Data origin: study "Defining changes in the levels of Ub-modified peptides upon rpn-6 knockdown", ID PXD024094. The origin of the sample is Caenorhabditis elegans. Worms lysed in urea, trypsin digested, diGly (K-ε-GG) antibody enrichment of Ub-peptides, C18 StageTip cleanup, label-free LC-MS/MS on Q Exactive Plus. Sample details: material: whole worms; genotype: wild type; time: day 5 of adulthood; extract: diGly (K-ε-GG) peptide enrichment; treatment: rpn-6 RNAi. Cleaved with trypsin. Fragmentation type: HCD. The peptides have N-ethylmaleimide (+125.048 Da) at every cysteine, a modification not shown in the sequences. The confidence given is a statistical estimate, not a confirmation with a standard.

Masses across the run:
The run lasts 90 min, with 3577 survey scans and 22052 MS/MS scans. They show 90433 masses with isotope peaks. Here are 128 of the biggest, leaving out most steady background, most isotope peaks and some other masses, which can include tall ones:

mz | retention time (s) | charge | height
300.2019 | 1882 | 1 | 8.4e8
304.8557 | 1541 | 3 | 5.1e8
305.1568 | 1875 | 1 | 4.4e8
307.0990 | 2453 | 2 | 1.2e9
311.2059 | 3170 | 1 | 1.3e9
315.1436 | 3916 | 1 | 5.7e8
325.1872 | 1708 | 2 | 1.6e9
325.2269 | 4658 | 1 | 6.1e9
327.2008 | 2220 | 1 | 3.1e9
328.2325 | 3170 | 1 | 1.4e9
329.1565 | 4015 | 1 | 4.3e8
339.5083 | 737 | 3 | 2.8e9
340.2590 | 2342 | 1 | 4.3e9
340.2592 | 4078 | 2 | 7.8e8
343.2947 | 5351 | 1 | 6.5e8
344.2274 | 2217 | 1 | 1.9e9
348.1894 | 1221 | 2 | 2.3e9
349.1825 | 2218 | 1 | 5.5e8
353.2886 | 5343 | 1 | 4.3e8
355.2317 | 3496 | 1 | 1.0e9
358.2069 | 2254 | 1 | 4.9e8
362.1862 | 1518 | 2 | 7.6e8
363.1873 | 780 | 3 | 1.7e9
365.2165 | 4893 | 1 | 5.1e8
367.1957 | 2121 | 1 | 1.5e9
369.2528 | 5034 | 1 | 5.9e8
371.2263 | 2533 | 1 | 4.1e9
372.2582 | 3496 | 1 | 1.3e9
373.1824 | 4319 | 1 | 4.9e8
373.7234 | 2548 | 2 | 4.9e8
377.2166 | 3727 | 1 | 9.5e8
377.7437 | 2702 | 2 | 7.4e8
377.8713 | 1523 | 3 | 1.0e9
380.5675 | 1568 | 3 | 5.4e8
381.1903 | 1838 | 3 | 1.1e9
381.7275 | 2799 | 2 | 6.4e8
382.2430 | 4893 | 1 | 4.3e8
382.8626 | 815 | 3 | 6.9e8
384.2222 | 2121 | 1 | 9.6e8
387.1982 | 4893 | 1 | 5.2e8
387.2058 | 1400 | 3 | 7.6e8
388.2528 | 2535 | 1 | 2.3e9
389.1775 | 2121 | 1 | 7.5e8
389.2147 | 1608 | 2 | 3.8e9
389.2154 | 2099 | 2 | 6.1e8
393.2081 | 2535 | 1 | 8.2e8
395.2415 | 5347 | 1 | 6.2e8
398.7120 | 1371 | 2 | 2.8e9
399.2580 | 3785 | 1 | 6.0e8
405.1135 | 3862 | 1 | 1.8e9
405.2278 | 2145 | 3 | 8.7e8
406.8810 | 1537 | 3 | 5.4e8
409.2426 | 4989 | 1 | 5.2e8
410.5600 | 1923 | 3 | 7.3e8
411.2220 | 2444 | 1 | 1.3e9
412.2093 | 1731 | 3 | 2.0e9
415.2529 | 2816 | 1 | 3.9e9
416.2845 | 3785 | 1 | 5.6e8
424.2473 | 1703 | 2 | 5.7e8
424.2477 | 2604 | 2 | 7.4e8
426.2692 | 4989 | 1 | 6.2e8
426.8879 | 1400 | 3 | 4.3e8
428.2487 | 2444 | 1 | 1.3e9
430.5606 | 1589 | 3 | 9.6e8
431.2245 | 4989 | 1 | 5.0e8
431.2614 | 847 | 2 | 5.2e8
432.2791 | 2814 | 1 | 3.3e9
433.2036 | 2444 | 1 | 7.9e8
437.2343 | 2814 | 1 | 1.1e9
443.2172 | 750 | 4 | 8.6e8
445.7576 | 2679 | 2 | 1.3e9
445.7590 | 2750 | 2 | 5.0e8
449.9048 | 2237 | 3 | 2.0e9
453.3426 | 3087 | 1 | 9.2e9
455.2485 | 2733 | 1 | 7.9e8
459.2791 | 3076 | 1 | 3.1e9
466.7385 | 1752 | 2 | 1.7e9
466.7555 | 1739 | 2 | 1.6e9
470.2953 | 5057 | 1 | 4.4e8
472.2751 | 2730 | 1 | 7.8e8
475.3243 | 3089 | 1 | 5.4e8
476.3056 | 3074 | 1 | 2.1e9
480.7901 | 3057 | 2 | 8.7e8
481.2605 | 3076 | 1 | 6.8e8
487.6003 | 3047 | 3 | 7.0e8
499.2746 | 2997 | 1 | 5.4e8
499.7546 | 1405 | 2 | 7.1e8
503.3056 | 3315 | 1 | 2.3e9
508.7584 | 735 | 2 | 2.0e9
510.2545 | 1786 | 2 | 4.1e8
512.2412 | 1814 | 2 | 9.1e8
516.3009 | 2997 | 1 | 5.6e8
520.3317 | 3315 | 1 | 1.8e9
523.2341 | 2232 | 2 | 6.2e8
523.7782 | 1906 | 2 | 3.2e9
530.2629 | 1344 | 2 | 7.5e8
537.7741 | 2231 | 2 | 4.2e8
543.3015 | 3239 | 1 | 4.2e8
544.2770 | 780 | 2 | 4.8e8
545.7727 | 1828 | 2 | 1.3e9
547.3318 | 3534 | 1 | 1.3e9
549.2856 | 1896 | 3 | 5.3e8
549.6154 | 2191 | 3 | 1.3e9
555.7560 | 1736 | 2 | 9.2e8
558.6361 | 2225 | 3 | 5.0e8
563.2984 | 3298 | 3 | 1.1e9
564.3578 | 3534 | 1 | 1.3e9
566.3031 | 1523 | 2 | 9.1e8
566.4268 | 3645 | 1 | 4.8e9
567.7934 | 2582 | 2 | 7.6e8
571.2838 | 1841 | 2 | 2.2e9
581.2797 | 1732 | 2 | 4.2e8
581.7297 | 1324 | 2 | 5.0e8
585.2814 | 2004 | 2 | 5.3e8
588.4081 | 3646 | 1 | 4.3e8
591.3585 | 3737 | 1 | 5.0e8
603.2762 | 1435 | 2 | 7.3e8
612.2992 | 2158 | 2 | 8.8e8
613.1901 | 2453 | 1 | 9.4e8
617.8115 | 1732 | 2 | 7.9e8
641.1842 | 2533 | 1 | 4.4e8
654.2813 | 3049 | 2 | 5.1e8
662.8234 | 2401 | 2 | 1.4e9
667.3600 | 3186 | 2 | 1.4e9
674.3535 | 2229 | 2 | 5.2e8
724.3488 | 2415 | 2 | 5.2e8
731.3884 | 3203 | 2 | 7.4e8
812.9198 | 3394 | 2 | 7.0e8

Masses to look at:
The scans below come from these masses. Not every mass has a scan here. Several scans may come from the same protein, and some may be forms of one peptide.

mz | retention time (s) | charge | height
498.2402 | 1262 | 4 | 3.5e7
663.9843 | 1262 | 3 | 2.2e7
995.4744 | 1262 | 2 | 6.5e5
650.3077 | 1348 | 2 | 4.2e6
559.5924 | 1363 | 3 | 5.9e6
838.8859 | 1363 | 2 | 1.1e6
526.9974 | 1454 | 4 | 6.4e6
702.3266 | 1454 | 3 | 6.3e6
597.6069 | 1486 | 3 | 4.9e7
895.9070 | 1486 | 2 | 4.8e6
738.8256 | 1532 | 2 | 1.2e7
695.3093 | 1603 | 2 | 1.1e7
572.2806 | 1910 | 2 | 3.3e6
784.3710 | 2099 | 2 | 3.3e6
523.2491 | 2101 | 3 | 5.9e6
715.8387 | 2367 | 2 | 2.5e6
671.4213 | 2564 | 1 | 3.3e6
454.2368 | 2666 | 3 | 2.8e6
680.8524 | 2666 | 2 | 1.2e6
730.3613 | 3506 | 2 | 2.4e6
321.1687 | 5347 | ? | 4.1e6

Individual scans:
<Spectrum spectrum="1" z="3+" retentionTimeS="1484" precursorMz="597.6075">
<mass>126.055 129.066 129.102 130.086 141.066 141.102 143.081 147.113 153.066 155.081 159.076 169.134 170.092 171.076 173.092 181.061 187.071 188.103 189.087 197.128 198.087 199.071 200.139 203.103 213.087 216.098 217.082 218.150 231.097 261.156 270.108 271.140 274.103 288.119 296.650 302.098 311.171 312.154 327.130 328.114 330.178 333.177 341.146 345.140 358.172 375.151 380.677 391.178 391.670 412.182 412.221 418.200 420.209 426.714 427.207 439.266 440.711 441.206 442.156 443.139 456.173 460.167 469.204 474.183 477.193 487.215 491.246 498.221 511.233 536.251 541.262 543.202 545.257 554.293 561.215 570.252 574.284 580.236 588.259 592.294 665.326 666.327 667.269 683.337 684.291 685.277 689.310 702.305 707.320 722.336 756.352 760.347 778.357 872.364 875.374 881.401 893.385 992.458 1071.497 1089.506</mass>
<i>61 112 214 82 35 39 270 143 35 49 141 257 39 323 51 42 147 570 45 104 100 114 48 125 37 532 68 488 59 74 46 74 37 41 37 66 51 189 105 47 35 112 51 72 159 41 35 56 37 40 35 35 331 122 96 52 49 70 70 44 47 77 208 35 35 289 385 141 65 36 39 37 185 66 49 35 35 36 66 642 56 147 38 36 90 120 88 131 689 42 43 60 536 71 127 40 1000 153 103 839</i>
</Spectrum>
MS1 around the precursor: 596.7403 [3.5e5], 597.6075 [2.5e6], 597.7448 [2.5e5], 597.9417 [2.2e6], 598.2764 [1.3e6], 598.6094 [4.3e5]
Leading candidate: NTEDK[GG]PVDADTASDAK
P(correct): 99%
Protein: 32 kDa GBP (lec-2, Q20684)
Explained peaks: 893.385 y9 | 1089.506 y11 | 707.320 y7 | 592.294 y6 | 188.103 a2 | 778.357 y8 | 216.098 b2 | 218.150 y2 | 491.246 y5 | 420.209 y4 | 487.215 int(EDK[GG]) | 169.134 int(PV-CO) | 129.102 y1-H2O | 469.204 int(EDK[GG]-H2O) | 312.154 int(PVD) | 545.257 y11(2+) | 358.172 int(DK[GG]) | 992.458 y10 | 187.071 int(DA) | 666.327 y12(2+) | 147.113 y1 | 159.076 int(AS) | 498.221 b8-H2O(2+) | 702.305 b5 | 875.374 y9-H2O | 203.103 int(TE-CO) | 685.277 b5-NH3 | 199.071 b2-NH3 | 333.177 y3 | 327.130 b3-H2O | 197.128 int(PV) | 1071.497 y11-H2O | 198.087 b2-H2O | 684.291 b5-H2O | 689.310 y7-H2O | 130.086 y1-NH3 | 460.167 b4 | 345.140 b3 | 441.206 b7-NH3(2+) | 442.156 b4-H2O | 217.082 int(DT) | 302.098 int(DAD) | 588.259 int(TEDK[GG]) | 554.293 int(DK[GG]PV) | 760.347 y8-H2O | 231.097 int(TE) | 391.178 b6-H2O(2+) | 439.266 int(K[GG]PV) | 173.092 int(TA) | 440.711 b7-H2O(2+) | 155.081 int(TA-H2O) | 200.139 y2-H2O | 328.114 b3-NH3 | 270.108 int(ADT-H2O) | 189.087 int(DT-CO) | 443.139 b4-NH3 | 288.119 int(ADT) | 375.151 int(DTAS) | 881.401 b7-NH3 | 213.087 int(TE-H2O) | 274.103 int(ASD) | 391.670 b6-NH3(2+) | 296.650 y6(2+) | 536.251 y11-H2O(2+) | 141.066 int(AS-H2O) | 380.677 y8-H2O(2+) | 330.178 int(DK[GG]-CO) | 574.284 y6-H2O

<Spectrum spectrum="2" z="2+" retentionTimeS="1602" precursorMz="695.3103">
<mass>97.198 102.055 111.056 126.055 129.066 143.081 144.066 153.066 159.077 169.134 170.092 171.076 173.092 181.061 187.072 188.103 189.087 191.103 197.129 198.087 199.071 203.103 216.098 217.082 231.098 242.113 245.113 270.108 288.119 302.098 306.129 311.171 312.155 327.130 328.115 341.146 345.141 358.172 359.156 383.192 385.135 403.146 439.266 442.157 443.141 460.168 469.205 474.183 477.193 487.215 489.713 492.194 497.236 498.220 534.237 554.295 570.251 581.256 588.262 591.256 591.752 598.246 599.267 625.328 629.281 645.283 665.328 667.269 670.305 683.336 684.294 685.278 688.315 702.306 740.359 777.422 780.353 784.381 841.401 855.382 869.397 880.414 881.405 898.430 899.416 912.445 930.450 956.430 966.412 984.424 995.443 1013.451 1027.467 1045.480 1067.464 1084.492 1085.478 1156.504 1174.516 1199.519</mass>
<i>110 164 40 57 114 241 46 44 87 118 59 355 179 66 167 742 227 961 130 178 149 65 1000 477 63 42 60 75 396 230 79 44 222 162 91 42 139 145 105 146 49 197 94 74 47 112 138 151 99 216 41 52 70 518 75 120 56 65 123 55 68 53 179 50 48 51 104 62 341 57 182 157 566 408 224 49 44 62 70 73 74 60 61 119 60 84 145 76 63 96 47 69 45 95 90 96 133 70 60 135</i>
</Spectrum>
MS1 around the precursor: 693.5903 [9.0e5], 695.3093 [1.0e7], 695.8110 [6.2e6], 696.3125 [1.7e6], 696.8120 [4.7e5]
Relative to scan 1, this peptide measures about 401.19 Da lighter. Shared peaks include that scan's b2, b3, b4 and b5. Moved by the same mass: scan 1's y6 to 191.103 (y2 here), y7 to 306.129 (y3 here), y9 to 492.194 (y5 here), y10 to 591.256 (y6 here), y11 to 688.315 (y7 here).
Leading candidate: NTEDK[GG]PVDADTA
P(correct): 99%
Protein: 32 kDa GBP (lec-2, Q20684)
Explained peaks: 216.098 b2 | 191.103 y2 | 188.103 a2 | 688.315 y7 | 498.220 b8-H2O(2+) | 217.082 int(DT) | 702.306 b5 | 288.119 y3-H2O | 670.305 y7-H2O | 302.098 int(DAD) | 189.087 int(DT-CO) | 312.155 int(PVD) | 487.215 int(EDK[GG]) | 403.146 int(DADT) | 684.294 b5-H2O | 173.092 y2-H2O | 599.267 int(PVDADT) | 198.087 b2-H2O | 187.072 int(DA) | 102.055 Imm-E | 327.130 b3-H2O | 685.278 b5-NH3 | 474.183 y5-H2O | 199.071 b2-NH3 | 383.192 int(PVDA) | 930.450 y8 | 358.172 int(DK[GG]) | 345.141 b3 | 469.205 int(EDK[GG]-H2O) | 1199.519 b10 | 197.129 int(PV) | 588.262 int(TEDK[GG]) | 554.295 int(DK[GG]PV) | 898.430 b7 | 169.134 int(PV-CO) | 460.168 b4 | 359.156 y4-H2O | 1084.492 b9 | 1045.480 y9 | 439.266 int(K[GG]PV) | 328.115 b3-NH3 | 1067.464 b9-NH3 | 159.077 int(DA-CO) | 912.445 y8-H2O | 306.129 y3 | 534.237 b9-NH3(2+) | 442.157 b4-H2O | 1156.504 y10-H2O | 1013.451 b8 | 591.752 b10-NH3(2+) | 203.103 int(TE-CO) | 231.098 int(TE) | 881.405 b7-NH3 | 1174.516 y10 | 880.414 b7-H2O | 591.256 y6 | 492.194 y5 | 629.281 y11-H2O(2+) | 995.443 b8-H2O | 443.141 b4-NH3 | 1027.467 y9-H2O

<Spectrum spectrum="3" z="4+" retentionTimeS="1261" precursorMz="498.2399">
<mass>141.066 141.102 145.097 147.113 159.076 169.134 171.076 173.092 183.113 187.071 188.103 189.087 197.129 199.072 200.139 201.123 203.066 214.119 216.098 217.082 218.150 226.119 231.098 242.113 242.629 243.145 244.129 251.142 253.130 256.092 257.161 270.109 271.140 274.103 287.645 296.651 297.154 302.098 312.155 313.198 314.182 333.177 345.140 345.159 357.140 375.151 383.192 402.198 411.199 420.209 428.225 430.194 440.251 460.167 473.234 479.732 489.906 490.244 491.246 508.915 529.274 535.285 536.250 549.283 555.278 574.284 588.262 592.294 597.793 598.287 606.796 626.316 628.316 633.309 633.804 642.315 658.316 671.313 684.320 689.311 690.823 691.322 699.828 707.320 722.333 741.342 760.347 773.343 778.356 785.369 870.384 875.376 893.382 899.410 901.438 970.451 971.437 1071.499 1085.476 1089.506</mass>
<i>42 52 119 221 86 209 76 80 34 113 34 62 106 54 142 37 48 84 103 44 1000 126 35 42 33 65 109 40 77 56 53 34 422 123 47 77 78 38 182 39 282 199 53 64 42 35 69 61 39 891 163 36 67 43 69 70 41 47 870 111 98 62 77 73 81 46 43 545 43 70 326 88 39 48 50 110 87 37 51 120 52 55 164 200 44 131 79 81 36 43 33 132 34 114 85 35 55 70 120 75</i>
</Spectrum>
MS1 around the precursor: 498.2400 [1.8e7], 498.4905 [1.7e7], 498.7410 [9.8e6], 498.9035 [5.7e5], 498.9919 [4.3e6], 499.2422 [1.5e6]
Compared with scan 1, this peptide measures about 199.13 Da heavier. Recurring here: that scan's y4, y5, y6, y6(2+), y7, y8, y9 and y11. Moved by the same mass: scan 1's b5 to 901.438 (b7 here).
Leading candidate: AK[GG]NTEDKPVDADTASDAK
P(correct): 98%
Protein: 32 kDa GBP (lec-2, Q20684)
Explained peaks: 218.150 y2 | 420.209 y4 | 491.246 y5 | 592.294 y6 | 606.796 b10(2+) | 314.182 b2 | 147.113 y1 | 169.134 int(PV-CO) | 707.320 y7 | 333.177 y3 | 312.155 int(PVD) | 699.828 b12(2+) | 428.225 b3 | 200.139 y2-H2O | 875.376 y9-H2O | 741.342 b13-H2O(2+) | 274.103 int(ASD) | 689.311 y7-H2O | 145.097 int(TA-CO) | 187.071 int(DA) | 642.315 b11(2+) | 244.129 int(DK) | 197.129 int(PV) | 216.098 int(NT) | 529.274 b4 | 658.316 b5 | 159.076 int(AS) | 901.438 b7 | 773.343 b6 | 173.092 int(TA) | 760.347 y8-H2O | 297.154 b2-NH3 | 536.250 y11-H2O(2+) | 296.651 y6(2+) | 1089.506 y11 | 549.283 b9(2+) | 598.287 b10-NH3(2+) | 1071.499 y11-H2O | 383.192 int(PVDA) | 473.234 y5-H2O | 440.251 int(DKPV) | 345.159 y7-H2O(2+) | 189.087 int(DT-CO) | 402.198 y4-H2O | 256.092 int(ASD-H2O) | 691.322 b12-NH3(2+) | 199.072 int(DT-H2O) | 345.140 int(NTE) | 690.823 b12-H2O(2+) | 633.804 b11-NH3(2+) | 203.066 int(SD) | 633.309 b11-H2O(2+) | 287.645 y6-H2O(2+) | 574.284 y6-H2O | 722.333 y14-H2O(2+) | 217.082 int(DT) | 597.793 b10-H2O(2+) | 460.167 int(NTED) | 141.066 int(AS-H2O) | 411.199 b3-NH3 | 302.098 int(DAD) | 201.123 y2-NH3 | 778.356 y8 | 375.151 int(DTAS) | 231.098 int(TE) | 893.382 y9 | 188.103 int(NT-CO)

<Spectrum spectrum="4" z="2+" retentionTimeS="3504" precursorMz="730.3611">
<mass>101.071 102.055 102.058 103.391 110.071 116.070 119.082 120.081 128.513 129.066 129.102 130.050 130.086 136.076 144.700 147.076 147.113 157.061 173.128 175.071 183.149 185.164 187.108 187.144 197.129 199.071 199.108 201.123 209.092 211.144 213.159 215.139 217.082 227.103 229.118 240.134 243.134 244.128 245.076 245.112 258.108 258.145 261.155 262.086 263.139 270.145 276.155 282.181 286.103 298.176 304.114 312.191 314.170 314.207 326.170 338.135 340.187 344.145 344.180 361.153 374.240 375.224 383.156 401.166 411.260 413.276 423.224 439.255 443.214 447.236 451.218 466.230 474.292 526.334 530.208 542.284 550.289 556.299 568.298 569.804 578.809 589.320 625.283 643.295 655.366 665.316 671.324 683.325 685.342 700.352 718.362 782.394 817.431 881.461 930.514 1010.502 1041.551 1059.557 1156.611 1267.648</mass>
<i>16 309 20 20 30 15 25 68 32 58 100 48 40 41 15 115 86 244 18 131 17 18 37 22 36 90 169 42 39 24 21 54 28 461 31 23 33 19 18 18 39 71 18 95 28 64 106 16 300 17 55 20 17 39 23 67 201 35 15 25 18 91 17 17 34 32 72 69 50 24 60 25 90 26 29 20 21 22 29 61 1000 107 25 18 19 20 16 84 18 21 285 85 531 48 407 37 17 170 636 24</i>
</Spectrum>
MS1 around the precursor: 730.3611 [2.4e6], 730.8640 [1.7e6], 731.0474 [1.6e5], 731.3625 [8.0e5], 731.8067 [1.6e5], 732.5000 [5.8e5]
Leading candidate: SSEPEIVEDVVEK
P(correct): 99%
Protein: 32 kDa GBP (lec-2, Q20684)
Explained peaks: 578.809 y10(2+) | 1156.611 y10 | 817.431 y7 | 227.103 int(EP) | 930.514 y8 | 102.055 Imm-E | 286.103 b3-H2O | 718.362 y6 | 157.061 b2-H2O | 340.187 int(PEI) | 1059.557 y9 | 199.108 int(EP-CO) | 175.071 b2 | 147.076 a2 | 589.320 y5 | 276.155 y2 | 129.102 y1-H2O | 375.224 y3 | 474.292 y4 | 199.071 int(SE-H2O) | 147.113 y1 | 683.325 int(PEIVED) | 258.145 y2-H2O | 439.255 int(PEIV) | 569.804 y10-H2O(2+) | 304.114 b3 | 215.139 int(EI-CO) | 443.214 int(VEDV) | 201.123 int(VE-CO) | 130.086 y1-NH3 | 209.092 int(EP-H2O) | 344.145 int(VED) | 243.134 int(EI) | 229.118 int(VE) | 530.208 b5 | 568.298 int(PEIVE) | 217.082 int(SE) | 625.283 b6-H2O | 1267.648 y11-H2O | 213.159 int(IV) | 700.352 y6-H2O | 185.164 int(IV-CO) | 643.295 b6 | 245.076 int(ED) | 1041.551 y9-H2O | 383.156 b4-H2O | 401.166 b4 | 314.170 int(DVV)

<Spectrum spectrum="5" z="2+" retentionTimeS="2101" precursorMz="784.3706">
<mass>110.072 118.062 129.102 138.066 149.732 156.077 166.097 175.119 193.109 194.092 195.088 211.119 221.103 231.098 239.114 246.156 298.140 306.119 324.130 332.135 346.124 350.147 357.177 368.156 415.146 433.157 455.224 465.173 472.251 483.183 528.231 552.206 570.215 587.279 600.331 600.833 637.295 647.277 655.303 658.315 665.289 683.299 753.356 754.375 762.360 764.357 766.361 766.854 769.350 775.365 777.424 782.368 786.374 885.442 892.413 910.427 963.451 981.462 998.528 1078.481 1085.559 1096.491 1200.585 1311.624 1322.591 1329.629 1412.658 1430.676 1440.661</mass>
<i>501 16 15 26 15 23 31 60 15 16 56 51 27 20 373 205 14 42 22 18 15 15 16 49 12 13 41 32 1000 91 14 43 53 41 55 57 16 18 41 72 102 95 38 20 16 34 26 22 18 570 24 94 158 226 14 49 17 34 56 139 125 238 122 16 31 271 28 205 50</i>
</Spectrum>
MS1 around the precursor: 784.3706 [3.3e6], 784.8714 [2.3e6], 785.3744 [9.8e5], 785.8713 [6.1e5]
Leading candidate: HTEDSIVQADPEAR
P(correct): 99%
Protein: 32 kDa GBP (lec-2, Q20684)
Explained peaks: 472.251 y4 | 775.365 precursor-H2O(2+) | 110.072 Imm-H | 239.114 b2 | 1329.629 y12 | 1096.491 b10 | 885.442 y8 | 1430.676 y13 | 246.156 y2 | 786.374 y7 | 1078.481 b10-H2O | 1085.559 y10 | 1200.585 y11 | 665.289 b6-H2O | 683.299 b6 | 782.368 b7 | 483.183 b4 | 658.315 y6 | 175.119 y1 | 998.528 y9 | 570.215 b5 | 211.119 a2 | 368.156 b3 | 910.427 b8 | 552.206 b5-H2O | 455.224 y4-NH3 | 655.303 a6 | 587.279 y5 | 981.462 b9 | 764.357 b7-H2O | 465.173 b4-H2O | 1322.591 b12 | 1412.658 y13-H2O | 221.103 b2-H2O | 754.375 a7 | 231.098 int(TE) | 769.350 y7-NH3 | 963.451 b9-H2O | 1311.624 y12-H2O | 346.124 int(TED) | 350.147 b3-H2O | 298.140 int(PEA) | 892.413 b8-H2O | 433.157 int(TEDS)

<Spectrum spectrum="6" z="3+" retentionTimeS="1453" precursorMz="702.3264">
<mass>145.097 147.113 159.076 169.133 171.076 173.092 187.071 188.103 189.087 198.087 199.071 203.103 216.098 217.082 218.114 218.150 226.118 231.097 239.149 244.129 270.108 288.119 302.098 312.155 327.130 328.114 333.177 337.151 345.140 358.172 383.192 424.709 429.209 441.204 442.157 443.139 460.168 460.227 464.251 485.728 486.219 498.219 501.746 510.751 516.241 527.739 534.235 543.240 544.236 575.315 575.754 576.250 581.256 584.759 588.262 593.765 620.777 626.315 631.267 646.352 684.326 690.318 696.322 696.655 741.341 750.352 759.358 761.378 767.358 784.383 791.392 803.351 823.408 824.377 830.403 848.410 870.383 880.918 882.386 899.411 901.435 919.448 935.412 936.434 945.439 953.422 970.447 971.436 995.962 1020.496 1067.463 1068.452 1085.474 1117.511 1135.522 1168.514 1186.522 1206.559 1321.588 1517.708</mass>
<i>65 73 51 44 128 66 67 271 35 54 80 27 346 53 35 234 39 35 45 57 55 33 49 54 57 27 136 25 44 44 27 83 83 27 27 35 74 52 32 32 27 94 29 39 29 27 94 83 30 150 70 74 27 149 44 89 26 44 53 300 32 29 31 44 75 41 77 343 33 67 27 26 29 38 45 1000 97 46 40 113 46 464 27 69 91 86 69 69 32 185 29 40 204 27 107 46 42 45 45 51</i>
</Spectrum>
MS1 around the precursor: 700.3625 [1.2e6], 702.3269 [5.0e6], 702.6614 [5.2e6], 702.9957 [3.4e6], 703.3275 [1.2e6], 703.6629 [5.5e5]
Compared with scan 1, the neutral mass is about 314.16 Da heavier. Shared peaks include scan 1's b2, b3, b4, y1, y2 and y3. Shifted by that mass, divided by the ion's charge: scan 1's y12(2+) to 823.408 (y15(2+) here).
Leading candidate: NTEDKPVDADTASDAK[GG]DAK
P(correct): 99%
Protein: 32 kDa GBP (lec-2, Q20684)
Explained peaks: 848.410 y7 | 919.448 y8 | 216.098 b2 | 761.378 y6 | 646.352 y5 | 188.103 a2 | 218.150 y2 | 1085.474 b10 | 1020.496 y9 | 575.315 y4 | 584.759 b11-H2O(2+) | 333.177 y3 | 899.411 b8 | 1135.522 y10 | 498.219 int(PVDAD) | 534.235 b10-H2O(2+) | 945.439 y17(2+) | 593.765 b11(2+) | 953.422 b9-NH3 | 429.209 int(DAK[GG]) | 543.240 b10(2+) | 424.709 y7(2+) | 199.071 b2-NH3 | 759.358 y14(2+) | 460.168 b4 | 147.113 y1 | 936.434 y17-H2O(2+) | 970.447 b9 | 784.383 b7 | 187.071 int(DA) | 173.092 int(TA) | 145.097 int(TA-CO) | 327.130 b3-H2O | 244.129 int(DK) | 270.108 int(ADT-H2O) | 198.087 b2-H2O | 312.155 int(PVD) | 217.082 int(DT) | 460.227 y8(2+) | 1517.708 y14 | 159.076 int(AS) | 302.098 int(DAD) | 901.435 y8-H2O | 1168.514 b11-H2O | 880.918 y16(2+) | 1206.559 y11 | 830.403 y7-H2O | 1321.588 y12 | 588.262 b5 | 696.655 precursor-NH3(3+) | 358.172 int(K[GG]D) | 345.140 b3 | 1186.522 b11 | 750.352 y14-H2O(2+) | 882.386 b8-NH3 | 1068.452 b10-NH3 | 510.751 y9(2+) | 443.139 b4-NH3 | 189.087 int(DT-CO) | 231.097 int(TE) | 767.358 b7-NH3 | 288.119 int(ADT) | 485.728 b9(2+) | 995.962 y18(2+) | 696.322 precursor-H2O(3+) | 544.236 int(DAK[GG]D) | 516.241 int(SDAK[GG]) | 501.746 y9-H2O(2+) | 823.408 y15(2+) | 1067.463 b10-H2O | 935.412 b17-H2O(2+) | 442.157 b4-H2O | 203.103 int(TE-CO) | 383.192 int(PVDA) | 1117.511 y10-H2O | 328.114 b3-NH3 | 441.204 b8-H2O(2+)

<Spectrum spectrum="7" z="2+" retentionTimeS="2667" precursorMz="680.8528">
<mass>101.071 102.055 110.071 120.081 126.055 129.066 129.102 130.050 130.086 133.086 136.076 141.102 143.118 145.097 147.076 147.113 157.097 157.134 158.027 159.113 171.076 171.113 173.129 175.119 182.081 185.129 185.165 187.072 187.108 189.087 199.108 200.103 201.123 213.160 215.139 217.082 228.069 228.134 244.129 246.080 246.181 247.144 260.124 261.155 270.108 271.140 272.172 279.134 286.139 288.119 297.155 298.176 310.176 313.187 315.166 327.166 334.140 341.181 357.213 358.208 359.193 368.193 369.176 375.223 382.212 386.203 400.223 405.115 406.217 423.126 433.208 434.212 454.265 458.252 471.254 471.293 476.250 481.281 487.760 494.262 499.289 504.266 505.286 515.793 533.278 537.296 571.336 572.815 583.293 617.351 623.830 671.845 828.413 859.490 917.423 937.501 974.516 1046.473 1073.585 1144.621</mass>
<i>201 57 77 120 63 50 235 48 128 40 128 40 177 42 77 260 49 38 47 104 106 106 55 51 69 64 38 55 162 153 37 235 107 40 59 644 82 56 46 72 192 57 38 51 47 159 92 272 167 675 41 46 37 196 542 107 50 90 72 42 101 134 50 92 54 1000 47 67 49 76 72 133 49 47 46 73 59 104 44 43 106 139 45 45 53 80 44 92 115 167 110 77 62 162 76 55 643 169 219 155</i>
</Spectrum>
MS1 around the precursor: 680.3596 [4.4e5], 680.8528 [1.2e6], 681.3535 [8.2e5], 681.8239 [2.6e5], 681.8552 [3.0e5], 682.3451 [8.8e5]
Leading candidate: TDAVDK[GG]LEEVK
P(correct): 99%
Protein: 32 kDa GBP (lec-2, Q20684)
Explained peaks: 288.119 b3 | 217.082 b2 | 974.516 y7 | 147.113 y1 | 129.102 y1-H2O | 1073.585 y8 | 246.181 y2 | 286.139 int(DAV) | 617.351 y5 | 859.490 y6 | 1144.621 y9 | 189.087 a2 | 504.266 y4 | 130.086 y1-NH3 | 375.223 y3 | 572.815 y9(2+) | 537.296 y8(2+) | 671.845 precursor-H2O(2+) | 357.213 y3-H2O | 102.055 Imm-E | 369.176 b4-H2O | 270.108 b3-H2O | 471.254 int(DK[GG]L) | 487.760 y7(2+) | 260.124 a3

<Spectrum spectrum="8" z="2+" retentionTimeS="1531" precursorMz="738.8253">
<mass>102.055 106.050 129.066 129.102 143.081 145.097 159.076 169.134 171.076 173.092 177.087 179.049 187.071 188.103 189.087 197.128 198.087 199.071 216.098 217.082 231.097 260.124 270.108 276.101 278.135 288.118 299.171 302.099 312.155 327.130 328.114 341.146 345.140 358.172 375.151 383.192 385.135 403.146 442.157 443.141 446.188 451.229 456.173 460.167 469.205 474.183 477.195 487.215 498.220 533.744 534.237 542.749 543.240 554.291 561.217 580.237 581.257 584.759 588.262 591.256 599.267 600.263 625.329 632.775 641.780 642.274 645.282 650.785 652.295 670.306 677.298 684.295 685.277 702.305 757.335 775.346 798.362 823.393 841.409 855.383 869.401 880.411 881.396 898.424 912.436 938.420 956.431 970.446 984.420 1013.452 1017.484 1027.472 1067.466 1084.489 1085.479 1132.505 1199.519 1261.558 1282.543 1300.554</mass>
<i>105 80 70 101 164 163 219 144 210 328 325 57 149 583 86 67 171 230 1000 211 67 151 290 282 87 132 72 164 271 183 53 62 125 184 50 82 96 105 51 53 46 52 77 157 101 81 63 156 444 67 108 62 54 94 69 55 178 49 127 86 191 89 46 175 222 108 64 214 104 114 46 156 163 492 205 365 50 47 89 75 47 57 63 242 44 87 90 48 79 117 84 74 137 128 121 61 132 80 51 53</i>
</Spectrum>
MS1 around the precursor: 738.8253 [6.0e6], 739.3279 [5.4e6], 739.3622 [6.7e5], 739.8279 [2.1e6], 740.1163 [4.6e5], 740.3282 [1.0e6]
Relative to scan 2, the neutral mass is about 87.03 Da heavier. Recurring here: scan 2's b2, b3, b4, b5, b7, b8, b9 and b10. Shifted by that mass: that scan's y2 to 278.135 (y3 here), y7 to 775.346 (y8 here), y8 to 1017.484 (y9 here), y9 to 1132.505 (y10 here), y10 to 1261.558 (y11 here).
Leading candidate: NTEDK[GG]PVDADTAS
P(correct): 99%
Protein: 32 kDa GBP (lec-2, Q20684)
Explained peaks: 216.098 b2 | 188.103 a2 | 702.305 b5 | 498.220 b8-H2O(2+) | 775.346 y8 | 173.092 int(TA) | 177.087 y2 | 270.108 int(ADT-H2O) | 312.155 int(PVD) | 898.424 b7 | 199.071 b2-NH3 | 641.780 b11-H2O(2+) | 159.076 y2-H2O | 650.785 b11(2+) | 217.082 int(DT) | 757.335 y8-H2O | 599.267 int(PVDADT) | 358.172 int(DK[GG]) | 327.130 b3-H2O | 198.087 b2-H2O | 302.099 int(DAD) | 145.097 int(TA-CO) | 685.277 b5-NH3 | 460.167 b4 | 684.295 b5-H2O | 487.215 int(EDK[GG]) | 260.124 y3-H2O | 187.071 int(DA) | 169.134 int(PV-CO) | 1067.466 b9-NH3 | 1199.519 b10 | 288.118 int(ADT) | 1084.489 b9 | 588.262 int(TEDK[GG]) | 345.140 b3 | 1013.452 b8 | 534.237 b9-NH3(2+) | 642.274 b11-NH3(2+) | 102.055 Imm-E | 403.146 int(DADT) | 469.205 int(EDK[GG]-H2O) | 554.291 int(DK[GG]PV) | 600.263 b10(2+) | 278.135 y3 | 591.256 b10-H2O(2+) | 189.087 int(DT-CO) | 1017.484 y9 | 383.192 int(PVDA) | 106.050 y1 | 1261.558 y11 | 561.217 y6-H2O | 231.097 int(TE) | 197.128 int(PV) | 533.744 b9-H2O(2+) | 881.396 b7-NH3 | 542.749 b9(2+) | 1132.505 y10 | 880.411 b7-H2O | 443.141 b4-NH3 | 328.114 b3-NH3 | 1300.554 b11 | 1282.543 b11-H2O | 442.157 b4-H2O | 375.151 y4-H2O | 677.298 b12-H2O(2+) | 446.188 y5-H2O

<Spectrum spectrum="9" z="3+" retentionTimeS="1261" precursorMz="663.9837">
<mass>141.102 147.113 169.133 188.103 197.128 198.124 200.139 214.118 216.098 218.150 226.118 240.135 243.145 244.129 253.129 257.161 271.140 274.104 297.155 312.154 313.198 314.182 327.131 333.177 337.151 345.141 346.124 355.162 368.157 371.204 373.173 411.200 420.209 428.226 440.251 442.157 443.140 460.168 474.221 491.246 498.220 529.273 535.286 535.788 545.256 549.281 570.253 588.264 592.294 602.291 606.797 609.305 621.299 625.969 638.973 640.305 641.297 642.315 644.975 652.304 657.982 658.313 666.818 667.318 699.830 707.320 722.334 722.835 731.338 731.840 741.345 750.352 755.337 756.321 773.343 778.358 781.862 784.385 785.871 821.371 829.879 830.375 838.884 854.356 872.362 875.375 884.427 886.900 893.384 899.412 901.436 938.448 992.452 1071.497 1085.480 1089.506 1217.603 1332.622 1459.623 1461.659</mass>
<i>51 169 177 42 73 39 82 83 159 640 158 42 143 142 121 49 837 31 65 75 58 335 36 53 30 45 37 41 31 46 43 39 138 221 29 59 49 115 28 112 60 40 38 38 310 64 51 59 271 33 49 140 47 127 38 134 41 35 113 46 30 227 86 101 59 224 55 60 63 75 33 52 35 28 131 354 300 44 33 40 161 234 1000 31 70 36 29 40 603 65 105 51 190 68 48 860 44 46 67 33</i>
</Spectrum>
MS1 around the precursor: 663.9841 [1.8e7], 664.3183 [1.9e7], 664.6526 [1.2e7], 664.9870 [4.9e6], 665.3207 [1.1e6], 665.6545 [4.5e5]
Same neutral mass as scan 3, at another charge and at about the same time. The peaks in common include scan 3's y3, y4, y5, y6, y7, y8, y9 and y11.
Leading candidate: AK[GG]NTEDKPVDADTASDAK
P(correct): 99%
Protein: 32 kDa GBP (lec-2, Q20684)
Explained peaks: 838.884 y16(2+) | 1089.506 y11 | 218.150 y2 | 893.384 y9 | 778.358 y8 | 314.182 b2 | 545.256 y11(2+) | 781.862 y15(2+) | 592.294 y6 | 830.375 y16-NH3(2+) | 658.313 b5 | 707.320 y7 | 428.226 b3 | 992.452 y10 | 169.133 int(PV-CO) | 147.113 y1 | 829.879 y16-H2O(2+) | 216.098 int(NT) | 244.129 int(DK) | 609.305 y12(2+) | 420.209 y4 | 640.305 b5-H2O | 773.343 b6 | 460.168 int(NTED) | 491.246 y5 | 901.436 b7 | 667.318 y13(2+) 13C | 666.818 y13(2+) | 200.139 y2-H2O | 312.154 int(PVD) | 731.840 y14(2+) 13C | 197.128 int(PV) | 1071.497 y11-H2O | 297.155 b2-NH3 | 549.281 b9(2+) | 731.338 y14(2+) | 498.220 int(PVDAD) | 722.835 y14-H2O(2+) 13C | 699.830 b12(2+) | 722.334 y14-H2O(2+) | 333.177 y3 | 750.352 b13(2+) | 606.797 b10(2+) | 1332.622 y13 | 345.141 int(NTE) | 1217.603 y12 | 373.173 int(EDK) | 188.103 int(NT-CO) | 355.162 int(EDK-H2O) | 529.273 b4 | 886.900 b16(2+) | 411.200 b3-NH3 | 346.124 int(TED) | 875.375 y9-H2O | 327.131 int(NTE-H2O) | 755.337 b6-H2O | 642.315 b11(2+) | 741.345 b13-H2O(2+) | 785.871 b14(2+) | 1461.659 y14 | 274.104 int(ASD) | 657.982 precursor-H2O(3+) | 440.251 int(DKPV) | 756.321 b6-NH3 | 474.221 y5-NH3

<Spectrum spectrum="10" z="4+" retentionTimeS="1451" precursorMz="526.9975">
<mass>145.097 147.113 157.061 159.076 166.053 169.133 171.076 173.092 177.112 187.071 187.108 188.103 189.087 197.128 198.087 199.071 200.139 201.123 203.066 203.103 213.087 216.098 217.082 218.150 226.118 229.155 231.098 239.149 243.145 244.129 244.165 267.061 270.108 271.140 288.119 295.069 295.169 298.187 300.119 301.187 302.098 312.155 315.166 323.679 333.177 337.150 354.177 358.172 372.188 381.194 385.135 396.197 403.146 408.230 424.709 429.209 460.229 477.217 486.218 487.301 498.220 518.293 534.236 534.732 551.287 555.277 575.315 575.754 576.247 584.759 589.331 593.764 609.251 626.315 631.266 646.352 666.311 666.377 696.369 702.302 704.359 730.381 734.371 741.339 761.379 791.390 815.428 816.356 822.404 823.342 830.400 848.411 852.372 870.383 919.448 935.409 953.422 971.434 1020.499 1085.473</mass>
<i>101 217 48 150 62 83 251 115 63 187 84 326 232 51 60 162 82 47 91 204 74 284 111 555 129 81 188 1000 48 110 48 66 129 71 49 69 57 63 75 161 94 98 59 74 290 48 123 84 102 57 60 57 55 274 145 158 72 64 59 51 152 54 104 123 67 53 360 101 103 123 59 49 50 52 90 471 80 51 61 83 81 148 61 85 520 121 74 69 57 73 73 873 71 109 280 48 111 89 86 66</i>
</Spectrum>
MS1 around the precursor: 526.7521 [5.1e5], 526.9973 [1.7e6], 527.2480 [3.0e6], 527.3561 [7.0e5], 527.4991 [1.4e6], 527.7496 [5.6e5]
The same neutral mass as scan 6, at another charge and at about the same time. Shared peaks include scan 6's y4, y5, y6, y7, y7(2+), y8, y8(2+) and y9.
Leading candidate: NTEDKPVDADTASDAK[GG]DAK
P(correct): 99%
Protein: 32 kDa GBP (lec-2, Q20684)
Explained peaks: 848.411 y7 | 218.150 y2 | 761.379 y6 | 646.352 y5 | 575.315 y4 | 188.103 a2 | 333.177 y3 | 216.098 b2 | 919.448 y8 | 189.087 int(DT-CO) | 147.113 y1 | 203.103 int(TE-CO) | 231.098 int(TE) | 187.071 int(DA) | 199.071 b2-NH3 | 429.209 int(DAK[GG]) | 498.220 int(PVDAD) | 159.076 int(AS) | 424.709 y7(2+) | 270.108 int(ADT-H2O) | 584.759 b11-H2O(2+) | 534.732 b10-NH3(2+) | 173.092 int(TA) | 953.422 b9-NH3 | 217.082 int(DT) | 244.129 int(DK) | 534.236 b10-H2O(2+) | 372.188 y6-H2O(2+) | 145.097 int(TA-CO) | 312.155 int(PVD) | 302.098 int(DAD) | 203.066 int(SD) | 1020.499 y9 | 358.172 int(K[GG]D) | 169.133 int(PV-CO) | 200.139 y2-H2O | 213.087 int(TE-H2O) | 323.679 y5(2+) | 830.400 y7-H2O | 460.229 y8(2+) | 1085.473 b10 | 477.217 b9-NH3(2+) | 198.087 b2-H2O | 315.166 y3-H2O | 381.194 y6(2+) | 403.146 int(DADT) | 197.128 int(PV) | 593.764 b11(2+) | 288.119 int(ADT) | 935.409 b17-H2O(2+) | 201.123 y2-NH3

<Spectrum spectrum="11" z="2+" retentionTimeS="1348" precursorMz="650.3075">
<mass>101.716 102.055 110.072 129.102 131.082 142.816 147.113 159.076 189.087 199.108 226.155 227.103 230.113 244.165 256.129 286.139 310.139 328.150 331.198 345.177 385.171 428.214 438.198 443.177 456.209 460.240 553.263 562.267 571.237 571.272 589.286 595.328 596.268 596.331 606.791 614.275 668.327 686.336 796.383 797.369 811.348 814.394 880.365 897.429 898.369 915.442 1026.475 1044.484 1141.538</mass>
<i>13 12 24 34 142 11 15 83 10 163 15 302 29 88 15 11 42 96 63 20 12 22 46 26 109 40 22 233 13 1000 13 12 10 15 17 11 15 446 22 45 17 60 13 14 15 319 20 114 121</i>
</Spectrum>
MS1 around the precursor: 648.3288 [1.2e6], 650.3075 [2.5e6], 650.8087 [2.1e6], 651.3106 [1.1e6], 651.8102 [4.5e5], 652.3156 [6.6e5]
Leading candidate: SAPETQPEESPK
P(correct): 99%
Protein: 32 kDa GBP (lec-2, Q20684)
Explained peaks: 571.272 y10(2+) | 686.336 y6 | 915.442 y8 | 227.103 int(PE) | 562.267 y10-H2O(2+) | 199.108 int(PE-CO) | 131.082 a2 | 1141.538 y10 | 1044.484 y9 | 456.209 int(PETQ) | 328.150 int(PET) | 244.165 y2 | 159.076 b2 | 331.198 y3 | 814.394 y7 | 797.369 y7-NH3 | 310.139 int(PET-H2O) | 460.240 y4 | 129.102 y1-H2O | 230.113 int(TQ) | 443.177 int(PEES) | 553.263 int(PETQP) | 796.383 y7-H2O | 1026.475 y9-H2O | 606.791 y11(2+) | 147.113 y1 | 668.327 y6-H2O | 256.129 b3 | 226.155 y2-H2O | 897.429 y8-H2O | 589.286 y5 | 385.171 b4 | 102.055 Imm-E | 614.275 b6 | 596.268 b6-H2O

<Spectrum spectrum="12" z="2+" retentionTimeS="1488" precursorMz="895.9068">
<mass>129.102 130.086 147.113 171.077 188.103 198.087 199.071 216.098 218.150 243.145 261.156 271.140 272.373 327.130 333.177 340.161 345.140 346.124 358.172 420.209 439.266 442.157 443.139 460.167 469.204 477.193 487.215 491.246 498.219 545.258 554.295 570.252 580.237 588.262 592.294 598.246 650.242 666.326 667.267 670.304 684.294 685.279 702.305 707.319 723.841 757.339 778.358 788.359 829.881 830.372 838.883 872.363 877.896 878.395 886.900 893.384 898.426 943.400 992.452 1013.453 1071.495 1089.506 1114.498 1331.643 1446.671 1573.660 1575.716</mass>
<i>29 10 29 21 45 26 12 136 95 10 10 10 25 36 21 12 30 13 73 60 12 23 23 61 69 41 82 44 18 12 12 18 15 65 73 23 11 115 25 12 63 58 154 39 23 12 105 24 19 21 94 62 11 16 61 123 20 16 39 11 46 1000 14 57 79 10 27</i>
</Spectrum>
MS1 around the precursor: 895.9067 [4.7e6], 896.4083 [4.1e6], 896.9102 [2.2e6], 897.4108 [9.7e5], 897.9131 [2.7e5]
The same neutral mass as scan 1, at another charge and at about the same time. Shared peaks include that scan's y6, y7, y8, y9, y10, y11, y11(2+) and y12(2+).
Leading candidate: NTEDK[GG]PVDADTASDAK
P(correct): 99%
Protein: 32 kDa GBP (lec-2, Q20684)
Explained peaks: 1089.506 y11 | 702.305 b5 | 216.098 b2 | 893.384 y9 | 666.326 y12(2+) | 778.358 y8 | 218.150 y2 | 838.883 y15(2+) | 487.215 int(EDK[GG]) | 1446.671 y13 | 592.294 y6 | 358.172 int(DK[GG]) | 469.204 int(EDK[GG]-H2O) | 588.262 int(TEDK[GG]) | 684.294 b5-H2O | 886.900 precursor-H2O(2+) | 460.167 b4 | 420.209 y4 | 685.279 b5-NH3 | 1331.643 y12 | 1071.495 y11-H2O | 188.103 a2 | 491.246 y5 | 707.319 y7 | 992.452 y10 | 327.130 b3-H2O | 345.140 b3 | 147.113 y1 | 129.102 y1-H2O | 1575.716 y14 | 198.087 b2-H2O | 788.359 y14(2+) | 723.841 y13(2+) | 443.139 b4-NH3 | 442.157 b4-H2O | 333.177 y3 | 830.372 y15-NH3(2+) | 898.426 b7 | 829.881 y15-H2O(2+) | 498.219 int(PVDAD) | 346.124 int(TED) | 545.258 y11(2+) | 439.266 int(K[GG]PV) | 554.295 int(DK[GG]PV) | 199.071 b2-NH3 | 1013.453 b8 | 130.086 y1-NH3 | 1573.660 b14

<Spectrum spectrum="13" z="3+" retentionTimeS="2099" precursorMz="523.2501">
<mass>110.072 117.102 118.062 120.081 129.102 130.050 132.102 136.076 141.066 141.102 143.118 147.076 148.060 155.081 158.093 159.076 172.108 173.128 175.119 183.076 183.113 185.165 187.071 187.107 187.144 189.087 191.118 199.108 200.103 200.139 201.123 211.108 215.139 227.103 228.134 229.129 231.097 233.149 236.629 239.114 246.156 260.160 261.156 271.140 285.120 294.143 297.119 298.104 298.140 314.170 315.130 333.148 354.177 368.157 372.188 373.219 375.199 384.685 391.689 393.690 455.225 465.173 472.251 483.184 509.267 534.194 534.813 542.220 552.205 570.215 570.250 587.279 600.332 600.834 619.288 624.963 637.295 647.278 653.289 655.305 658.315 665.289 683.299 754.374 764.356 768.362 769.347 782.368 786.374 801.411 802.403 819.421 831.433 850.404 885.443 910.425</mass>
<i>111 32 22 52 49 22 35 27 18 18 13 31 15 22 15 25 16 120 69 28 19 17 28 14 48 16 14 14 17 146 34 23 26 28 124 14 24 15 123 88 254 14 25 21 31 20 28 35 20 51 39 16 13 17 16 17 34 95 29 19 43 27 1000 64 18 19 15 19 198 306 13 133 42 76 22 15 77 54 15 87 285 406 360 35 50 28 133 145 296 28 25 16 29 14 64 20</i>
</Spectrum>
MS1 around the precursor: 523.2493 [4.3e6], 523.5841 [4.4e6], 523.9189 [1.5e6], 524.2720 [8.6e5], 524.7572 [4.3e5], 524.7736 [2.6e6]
The same neutral mass as scan 5, in a different charge state and at about the same time. The peaks in common include that scan's b8, y1, y2, y4, y5, y6, y7 and y8.
Leading candidate: HTEDSIVQADPEAR
P(correct): 99%
Protein: 32 kDa GBP (lec-2, Q20684)
Explained peaks: 472.251 y4 | 665.289 b6-H2O | 683.299 b6 | 570.215 b5 | 786.374 y7 | 658.315 y6 | 246.156 y2 | 552.205 b5-H2O | 200.139 int(VQ-CO) | 782.368 b7 | 587.279 y5 | 769.347 y7-NH3 | 228.134 int(VQ) | 236.629 y4(2+) | 173.128 int(SI-CO) | 110.072 Imm-H | 384.685 y7-H2O(2+) | 239.114 b2 | 655.305 a6 | 175.119 y1 | 483.184 b4 | 885.443 y8 | 764.356 b7-H2O | 455.225 y4-NH3 | 315.130 int(QAD) | 754.374 a7 | 375.199 y3 | 201.123 int(SI) | 391.689 b7(2+) | 227.103 int(PE) | 187.071 int(AD) | 768.362 y7-H2O | 465.173 b4-H2O | 159.076 int(AD-CO) | 231.097 int(TE) | 294.143 y5(2+) | 910.425 b8 | 298.140 int(PEA) | 393.690 y7(2+) | 183.113 int(SI-H2O) | 542.220 a5 | 200.103 int(QA) | 368.157 b3 | 333.148 b6-H2O(2+) | 172.108 int(QA-CO) | 158.093 y1-NH3 | 653.289 b12-NH3(2+) | 199.108 int(PE-CO) | 229.129 y2-NH3 | 570.250 y5-NH3

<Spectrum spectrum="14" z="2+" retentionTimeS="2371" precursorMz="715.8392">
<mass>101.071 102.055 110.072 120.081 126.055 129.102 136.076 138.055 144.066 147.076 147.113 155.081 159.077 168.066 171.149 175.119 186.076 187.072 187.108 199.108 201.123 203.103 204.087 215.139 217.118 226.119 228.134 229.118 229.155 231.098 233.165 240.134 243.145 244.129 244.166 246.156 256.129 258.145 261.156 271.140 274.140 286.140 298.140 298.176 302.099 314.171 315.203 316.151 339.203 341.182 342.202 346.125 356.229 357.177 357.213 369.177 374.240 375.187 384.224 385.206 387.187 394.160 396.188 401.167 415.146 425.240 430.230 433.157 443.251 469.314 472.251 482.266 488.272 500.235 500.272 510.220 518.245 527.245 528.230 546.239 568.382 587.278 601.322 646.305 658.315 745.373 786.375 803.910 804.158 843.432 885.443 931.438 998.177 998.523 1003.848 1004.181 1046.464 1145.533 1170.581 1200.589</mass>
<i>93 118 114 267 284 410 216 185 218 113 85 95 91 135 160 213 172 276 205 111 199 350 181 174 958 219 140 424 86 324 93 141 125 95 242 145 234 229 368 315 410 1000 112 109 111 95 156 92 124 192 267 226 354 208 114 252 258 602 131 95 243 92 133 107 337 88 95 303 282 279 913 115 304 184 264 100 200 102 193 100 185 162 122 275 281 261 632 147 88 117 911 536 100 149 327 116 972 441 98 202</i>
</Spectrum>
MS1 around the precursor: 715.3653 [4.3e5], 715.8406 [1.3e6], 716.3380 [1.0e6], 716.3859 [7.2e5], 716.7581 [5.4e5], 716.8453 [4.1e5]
Compared with scan 5, the neutral mass is about 137.06 Da lighter. Shared peaks include scan 5's y2, y4, y5, y6, y7, y8, y9 and y11. Shifted by that mass: scan 5's b3 to 231.098 (b2 here), b4 to 346.125 (b3 here), b5 to 433.157 (b4 here), b6 to 546.239 (b5 here).
Leading candidate: TEDSIVQADPEAR
P(correct): 99%
Protein: 32 kDa GBP (lec-2, Q20684)
Explained peaks: 472.251 y4 | 885.443 y8 | 786.375 y7 | 203.103 a2 | 415.146 b4-H2O | 231.098 b2 | 433.157 b4 | 658.315 y6 | 346.125 b3 | 175.119 y1 | 1200.589 y11 | 518.245 a5 | 528.230 b5-H2O | 587.278 y5 | 998.523 y9 | 246.156 y2 | 102.055 Imm-E | 298.140 int(PEA) | 546.239 b5 | 101.071 Imm-Q | 316.151 int(DSI)

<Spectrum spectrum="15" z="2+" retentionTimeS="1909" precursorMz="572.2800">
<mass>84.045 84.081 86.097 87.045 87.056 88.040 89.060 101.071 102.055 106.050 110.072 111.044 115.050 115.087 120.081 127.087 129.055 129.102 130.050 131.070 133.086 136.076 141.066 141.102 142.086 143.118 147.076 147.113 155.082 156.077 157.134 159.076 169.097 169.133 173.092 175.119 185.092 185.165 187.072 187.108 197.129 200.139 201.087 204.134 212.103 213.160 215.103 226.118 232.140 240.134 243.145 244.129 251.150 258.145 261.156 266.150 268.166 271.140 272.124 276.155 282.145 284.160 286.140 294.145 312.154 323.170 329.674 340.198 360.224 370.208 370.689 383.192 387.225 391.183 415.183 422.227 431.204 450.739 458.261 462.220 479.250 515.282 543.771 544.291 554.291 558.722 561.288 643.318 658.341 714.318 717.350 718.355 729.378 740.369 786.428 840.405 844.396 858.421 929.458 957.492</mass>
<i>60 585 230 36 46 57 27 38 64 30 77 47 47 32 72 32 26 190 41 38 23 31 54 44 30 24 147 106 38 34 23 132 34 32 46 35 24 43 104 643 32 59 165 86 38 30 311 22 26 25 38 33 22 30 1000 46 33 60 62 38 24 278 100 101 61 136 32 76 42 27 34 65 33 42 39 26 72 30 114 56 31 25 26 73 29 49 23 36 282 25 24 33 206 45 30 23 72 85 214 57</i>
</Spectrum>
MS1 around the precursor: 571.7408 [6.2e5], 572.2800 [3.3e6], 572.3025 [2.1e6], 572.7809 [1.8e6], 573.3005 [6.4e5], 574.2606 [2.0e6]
Leading candidate: DVAEAPVADEK
P(correct): 99%
Protein: 32 kDa GBP (lec-2, Q20684)
Explained peaks: 187.108 a2 | 84.081 Imm-K-NH3 | 215.103 b2 | 658.341 y6 | 929.458 y9 | 729.378 y7 | 129.102 y1-H2O | 147.113 y1 | 286.140 b3 | 858.421 y8 | 383.192 int(PVAD) | 102.055 Imm-E | 272.124 int(AEA) | 84.045 Imm-E-H2O | 88.040 a1 | 462.220 y4 | 391.183 y3 | 415.183 b4 | 276.155 y2 | 268.166 int(APV) | 329.674 y6(2+) | 258.145 a3 | 561.288 y5 | 840.405 y8-H2O

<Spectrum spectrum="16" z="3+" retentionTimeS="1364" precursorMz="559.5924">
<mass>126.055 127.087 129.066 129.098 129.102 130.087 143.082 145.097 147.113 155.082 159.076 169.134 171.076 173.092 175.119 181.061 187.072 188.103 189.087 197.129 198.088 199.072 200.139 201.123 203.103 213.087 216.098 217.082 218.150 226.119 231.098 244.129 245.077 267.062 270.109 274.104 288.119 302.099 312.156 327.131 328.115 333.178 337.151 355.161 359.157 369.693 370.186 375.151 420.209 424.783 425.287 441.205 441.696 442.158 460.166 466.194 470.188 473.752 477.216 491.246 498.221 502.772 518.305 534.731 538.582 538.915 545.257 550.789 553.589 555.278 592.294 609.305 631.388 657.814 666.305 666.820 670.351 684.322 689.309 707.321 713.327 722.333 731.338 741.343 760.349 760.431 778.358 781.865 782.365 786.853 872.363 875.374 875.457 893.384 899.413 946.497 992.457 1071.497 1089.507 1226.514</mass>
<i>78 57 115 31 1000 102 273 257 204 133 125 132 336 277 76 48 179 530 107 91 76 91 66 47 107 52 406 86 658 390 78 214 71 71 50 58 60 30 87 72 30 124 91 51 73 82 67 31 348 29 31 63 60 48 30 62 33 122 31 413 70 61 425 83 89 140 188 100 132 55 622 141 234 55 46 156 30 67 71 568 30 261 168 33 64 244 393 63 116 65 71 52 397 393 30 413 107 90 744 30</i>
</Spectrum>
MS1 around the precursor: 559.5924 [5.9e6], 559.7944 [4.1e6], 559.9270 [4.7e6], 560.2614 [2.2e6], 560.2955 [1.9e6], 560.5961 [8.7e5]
Compared with scan 12, the neutral mass is about 114.04 Da lighter. Shared peaks include scan 12's y5, y6, y7, y8, y9, y10, y11 and y11(2+). Shifted by that mass, divided by the ion's charge: that scan's b8 to 899.413, y12(2+) to 609.305, y13(2+) to 666.820, y14(2+) to 731.338, y15(2+) to 781.865.
Leading candidate: NTEDKPVDADTASDAK
P(correct): 99%
Protein: 32 kDa GBP (lec-2, Q20684)
Explained peaks: 129.102 y1-H2O | 1089.507 y11 | 218.150 y2 | 592.294 y6 | 707.321 y7 | 188.103 a2 | 491.246 y5 | 216.098 b2 | 778.358 y8 | 893.384 y9 | 420.209 y4 | 173.092 int(TA) | 722.333 y14-H2O(2+) | 145.097 int(TA-CO) | 244.129 int(DK) | 147.113 y1 | 545.257 y11(2+) | 187.072 int(DA) | 731.338 y14(2+) | 666.820 y13(2+) | 609.305 y12(2+) | 155.082 int(TA-H2O) | 169.134 int(PV-CO) | 553.589 precursor-H2O(3+) | 159.076 int(AS) | 333.178 y3 | 782.365 y15(2+) 13C | 189.087 int(DT-CO) | 203.103 int(TE-CO) | 992.457 y10 | 130.087 y1-NH3 | 199.072 b2-NH3 | 197.129 int(PV) | 1071.497 y11-H2O | 312.156 int(PVD) | 217.082 int(DT) | 534.731 b10-NH3(2+) | 231.098 int(TE) | 198.088 b2-H2O | 359.157 int(ADTA) | 327.131 b3-H2O | 689.309 y7-H2O | 245.077 int(ED) | 498.221 int(PVDAD) | 200.139 y2-H2O | 760.349 y8-H2O | 441.205 b8-H2O(2+) | 781.865 y15(2+) | 441.696 b8-NH3(2+) | 288.119 int(ADT) | 274.104 int(ASD) | 657.814 y13-H2O(2+) | 875.374 y9-H2O | 213.087 int(TE-H2O) | 270.109 int(ADT-H2O) | 442.158 b4-H2O | 201.123 y2-NH3 | 477.216 b9-NH3(2+) | 375.151 int(DTAS) | 302.099 int(DAD) | 460.166 b4 | 899.413 b8 | 328.115 b3-NH3

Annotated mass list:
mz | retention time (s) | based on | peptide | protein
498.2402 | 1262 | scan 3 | AK[GG]NTEDKPVDADTASDAK | lec-2
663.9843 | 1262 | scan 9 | AK[GG]NTEDKPVDADTASDAK | lec-2
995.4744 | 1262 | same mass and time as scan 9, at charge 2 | AK[GG]NTEDKPVDADTASDAK | lec-2
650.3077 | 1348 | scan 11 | SAPETQPEESPK | lec-2
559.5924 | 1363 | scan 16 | NTEDKPVDADTASDAK | lec-2
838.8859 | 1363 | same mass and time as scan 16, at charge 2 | NTEDKPVDADTASDAK | lec-2
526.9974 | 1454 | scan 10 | NTEDKPVDADTASDAK[GG]DAK | lec-2
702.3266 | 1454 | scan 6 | NTEDKPVDADTASDAK[GG]DAK | lec-2
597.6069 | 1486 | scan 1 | NTEDK[GG]PVDADTASDAK | lec-2
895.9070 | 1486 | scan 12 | NTEDK[GG]PVDADTASDAK | lec-2
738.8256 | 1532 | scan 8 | NTEDK[GG]PVDADTAS | lec-2
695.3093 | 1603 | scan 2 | NTEDK[GG]PVDADTA | lec-2
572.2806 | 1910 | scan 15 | DVAEAPVADEK | lec-2
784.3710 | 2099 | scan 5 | HTEDSIVQADPEAR | lec-2
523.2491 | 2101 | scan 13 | HTEDSIVQADPEAR | lec-2
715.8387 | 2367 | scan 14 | TEDSIVQADPEAR | lec-2
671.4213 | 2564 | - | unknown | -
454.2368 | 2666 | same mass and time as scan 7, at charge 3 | TDAVDK[GG]LEEVK | lec-2
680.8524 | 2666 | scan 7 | TDAVDK[GG]LEEVK | lec-2
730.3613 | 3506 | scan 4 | SSEPEIVEDVVEK | lec-2
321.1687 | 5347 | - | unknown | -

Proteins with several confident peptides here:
- Scans 1, 2, 3, 4, 5, 6, 7, 8, 9, 10, 11, 12, 13, 14, 15 and 16: 11 peptides of 32 kDa GBP (lec-2, Q20684). These scans cover residues 22-42, 62-72, 138-148, 181-194, 929-941 and 949-960 of its 1245 residues.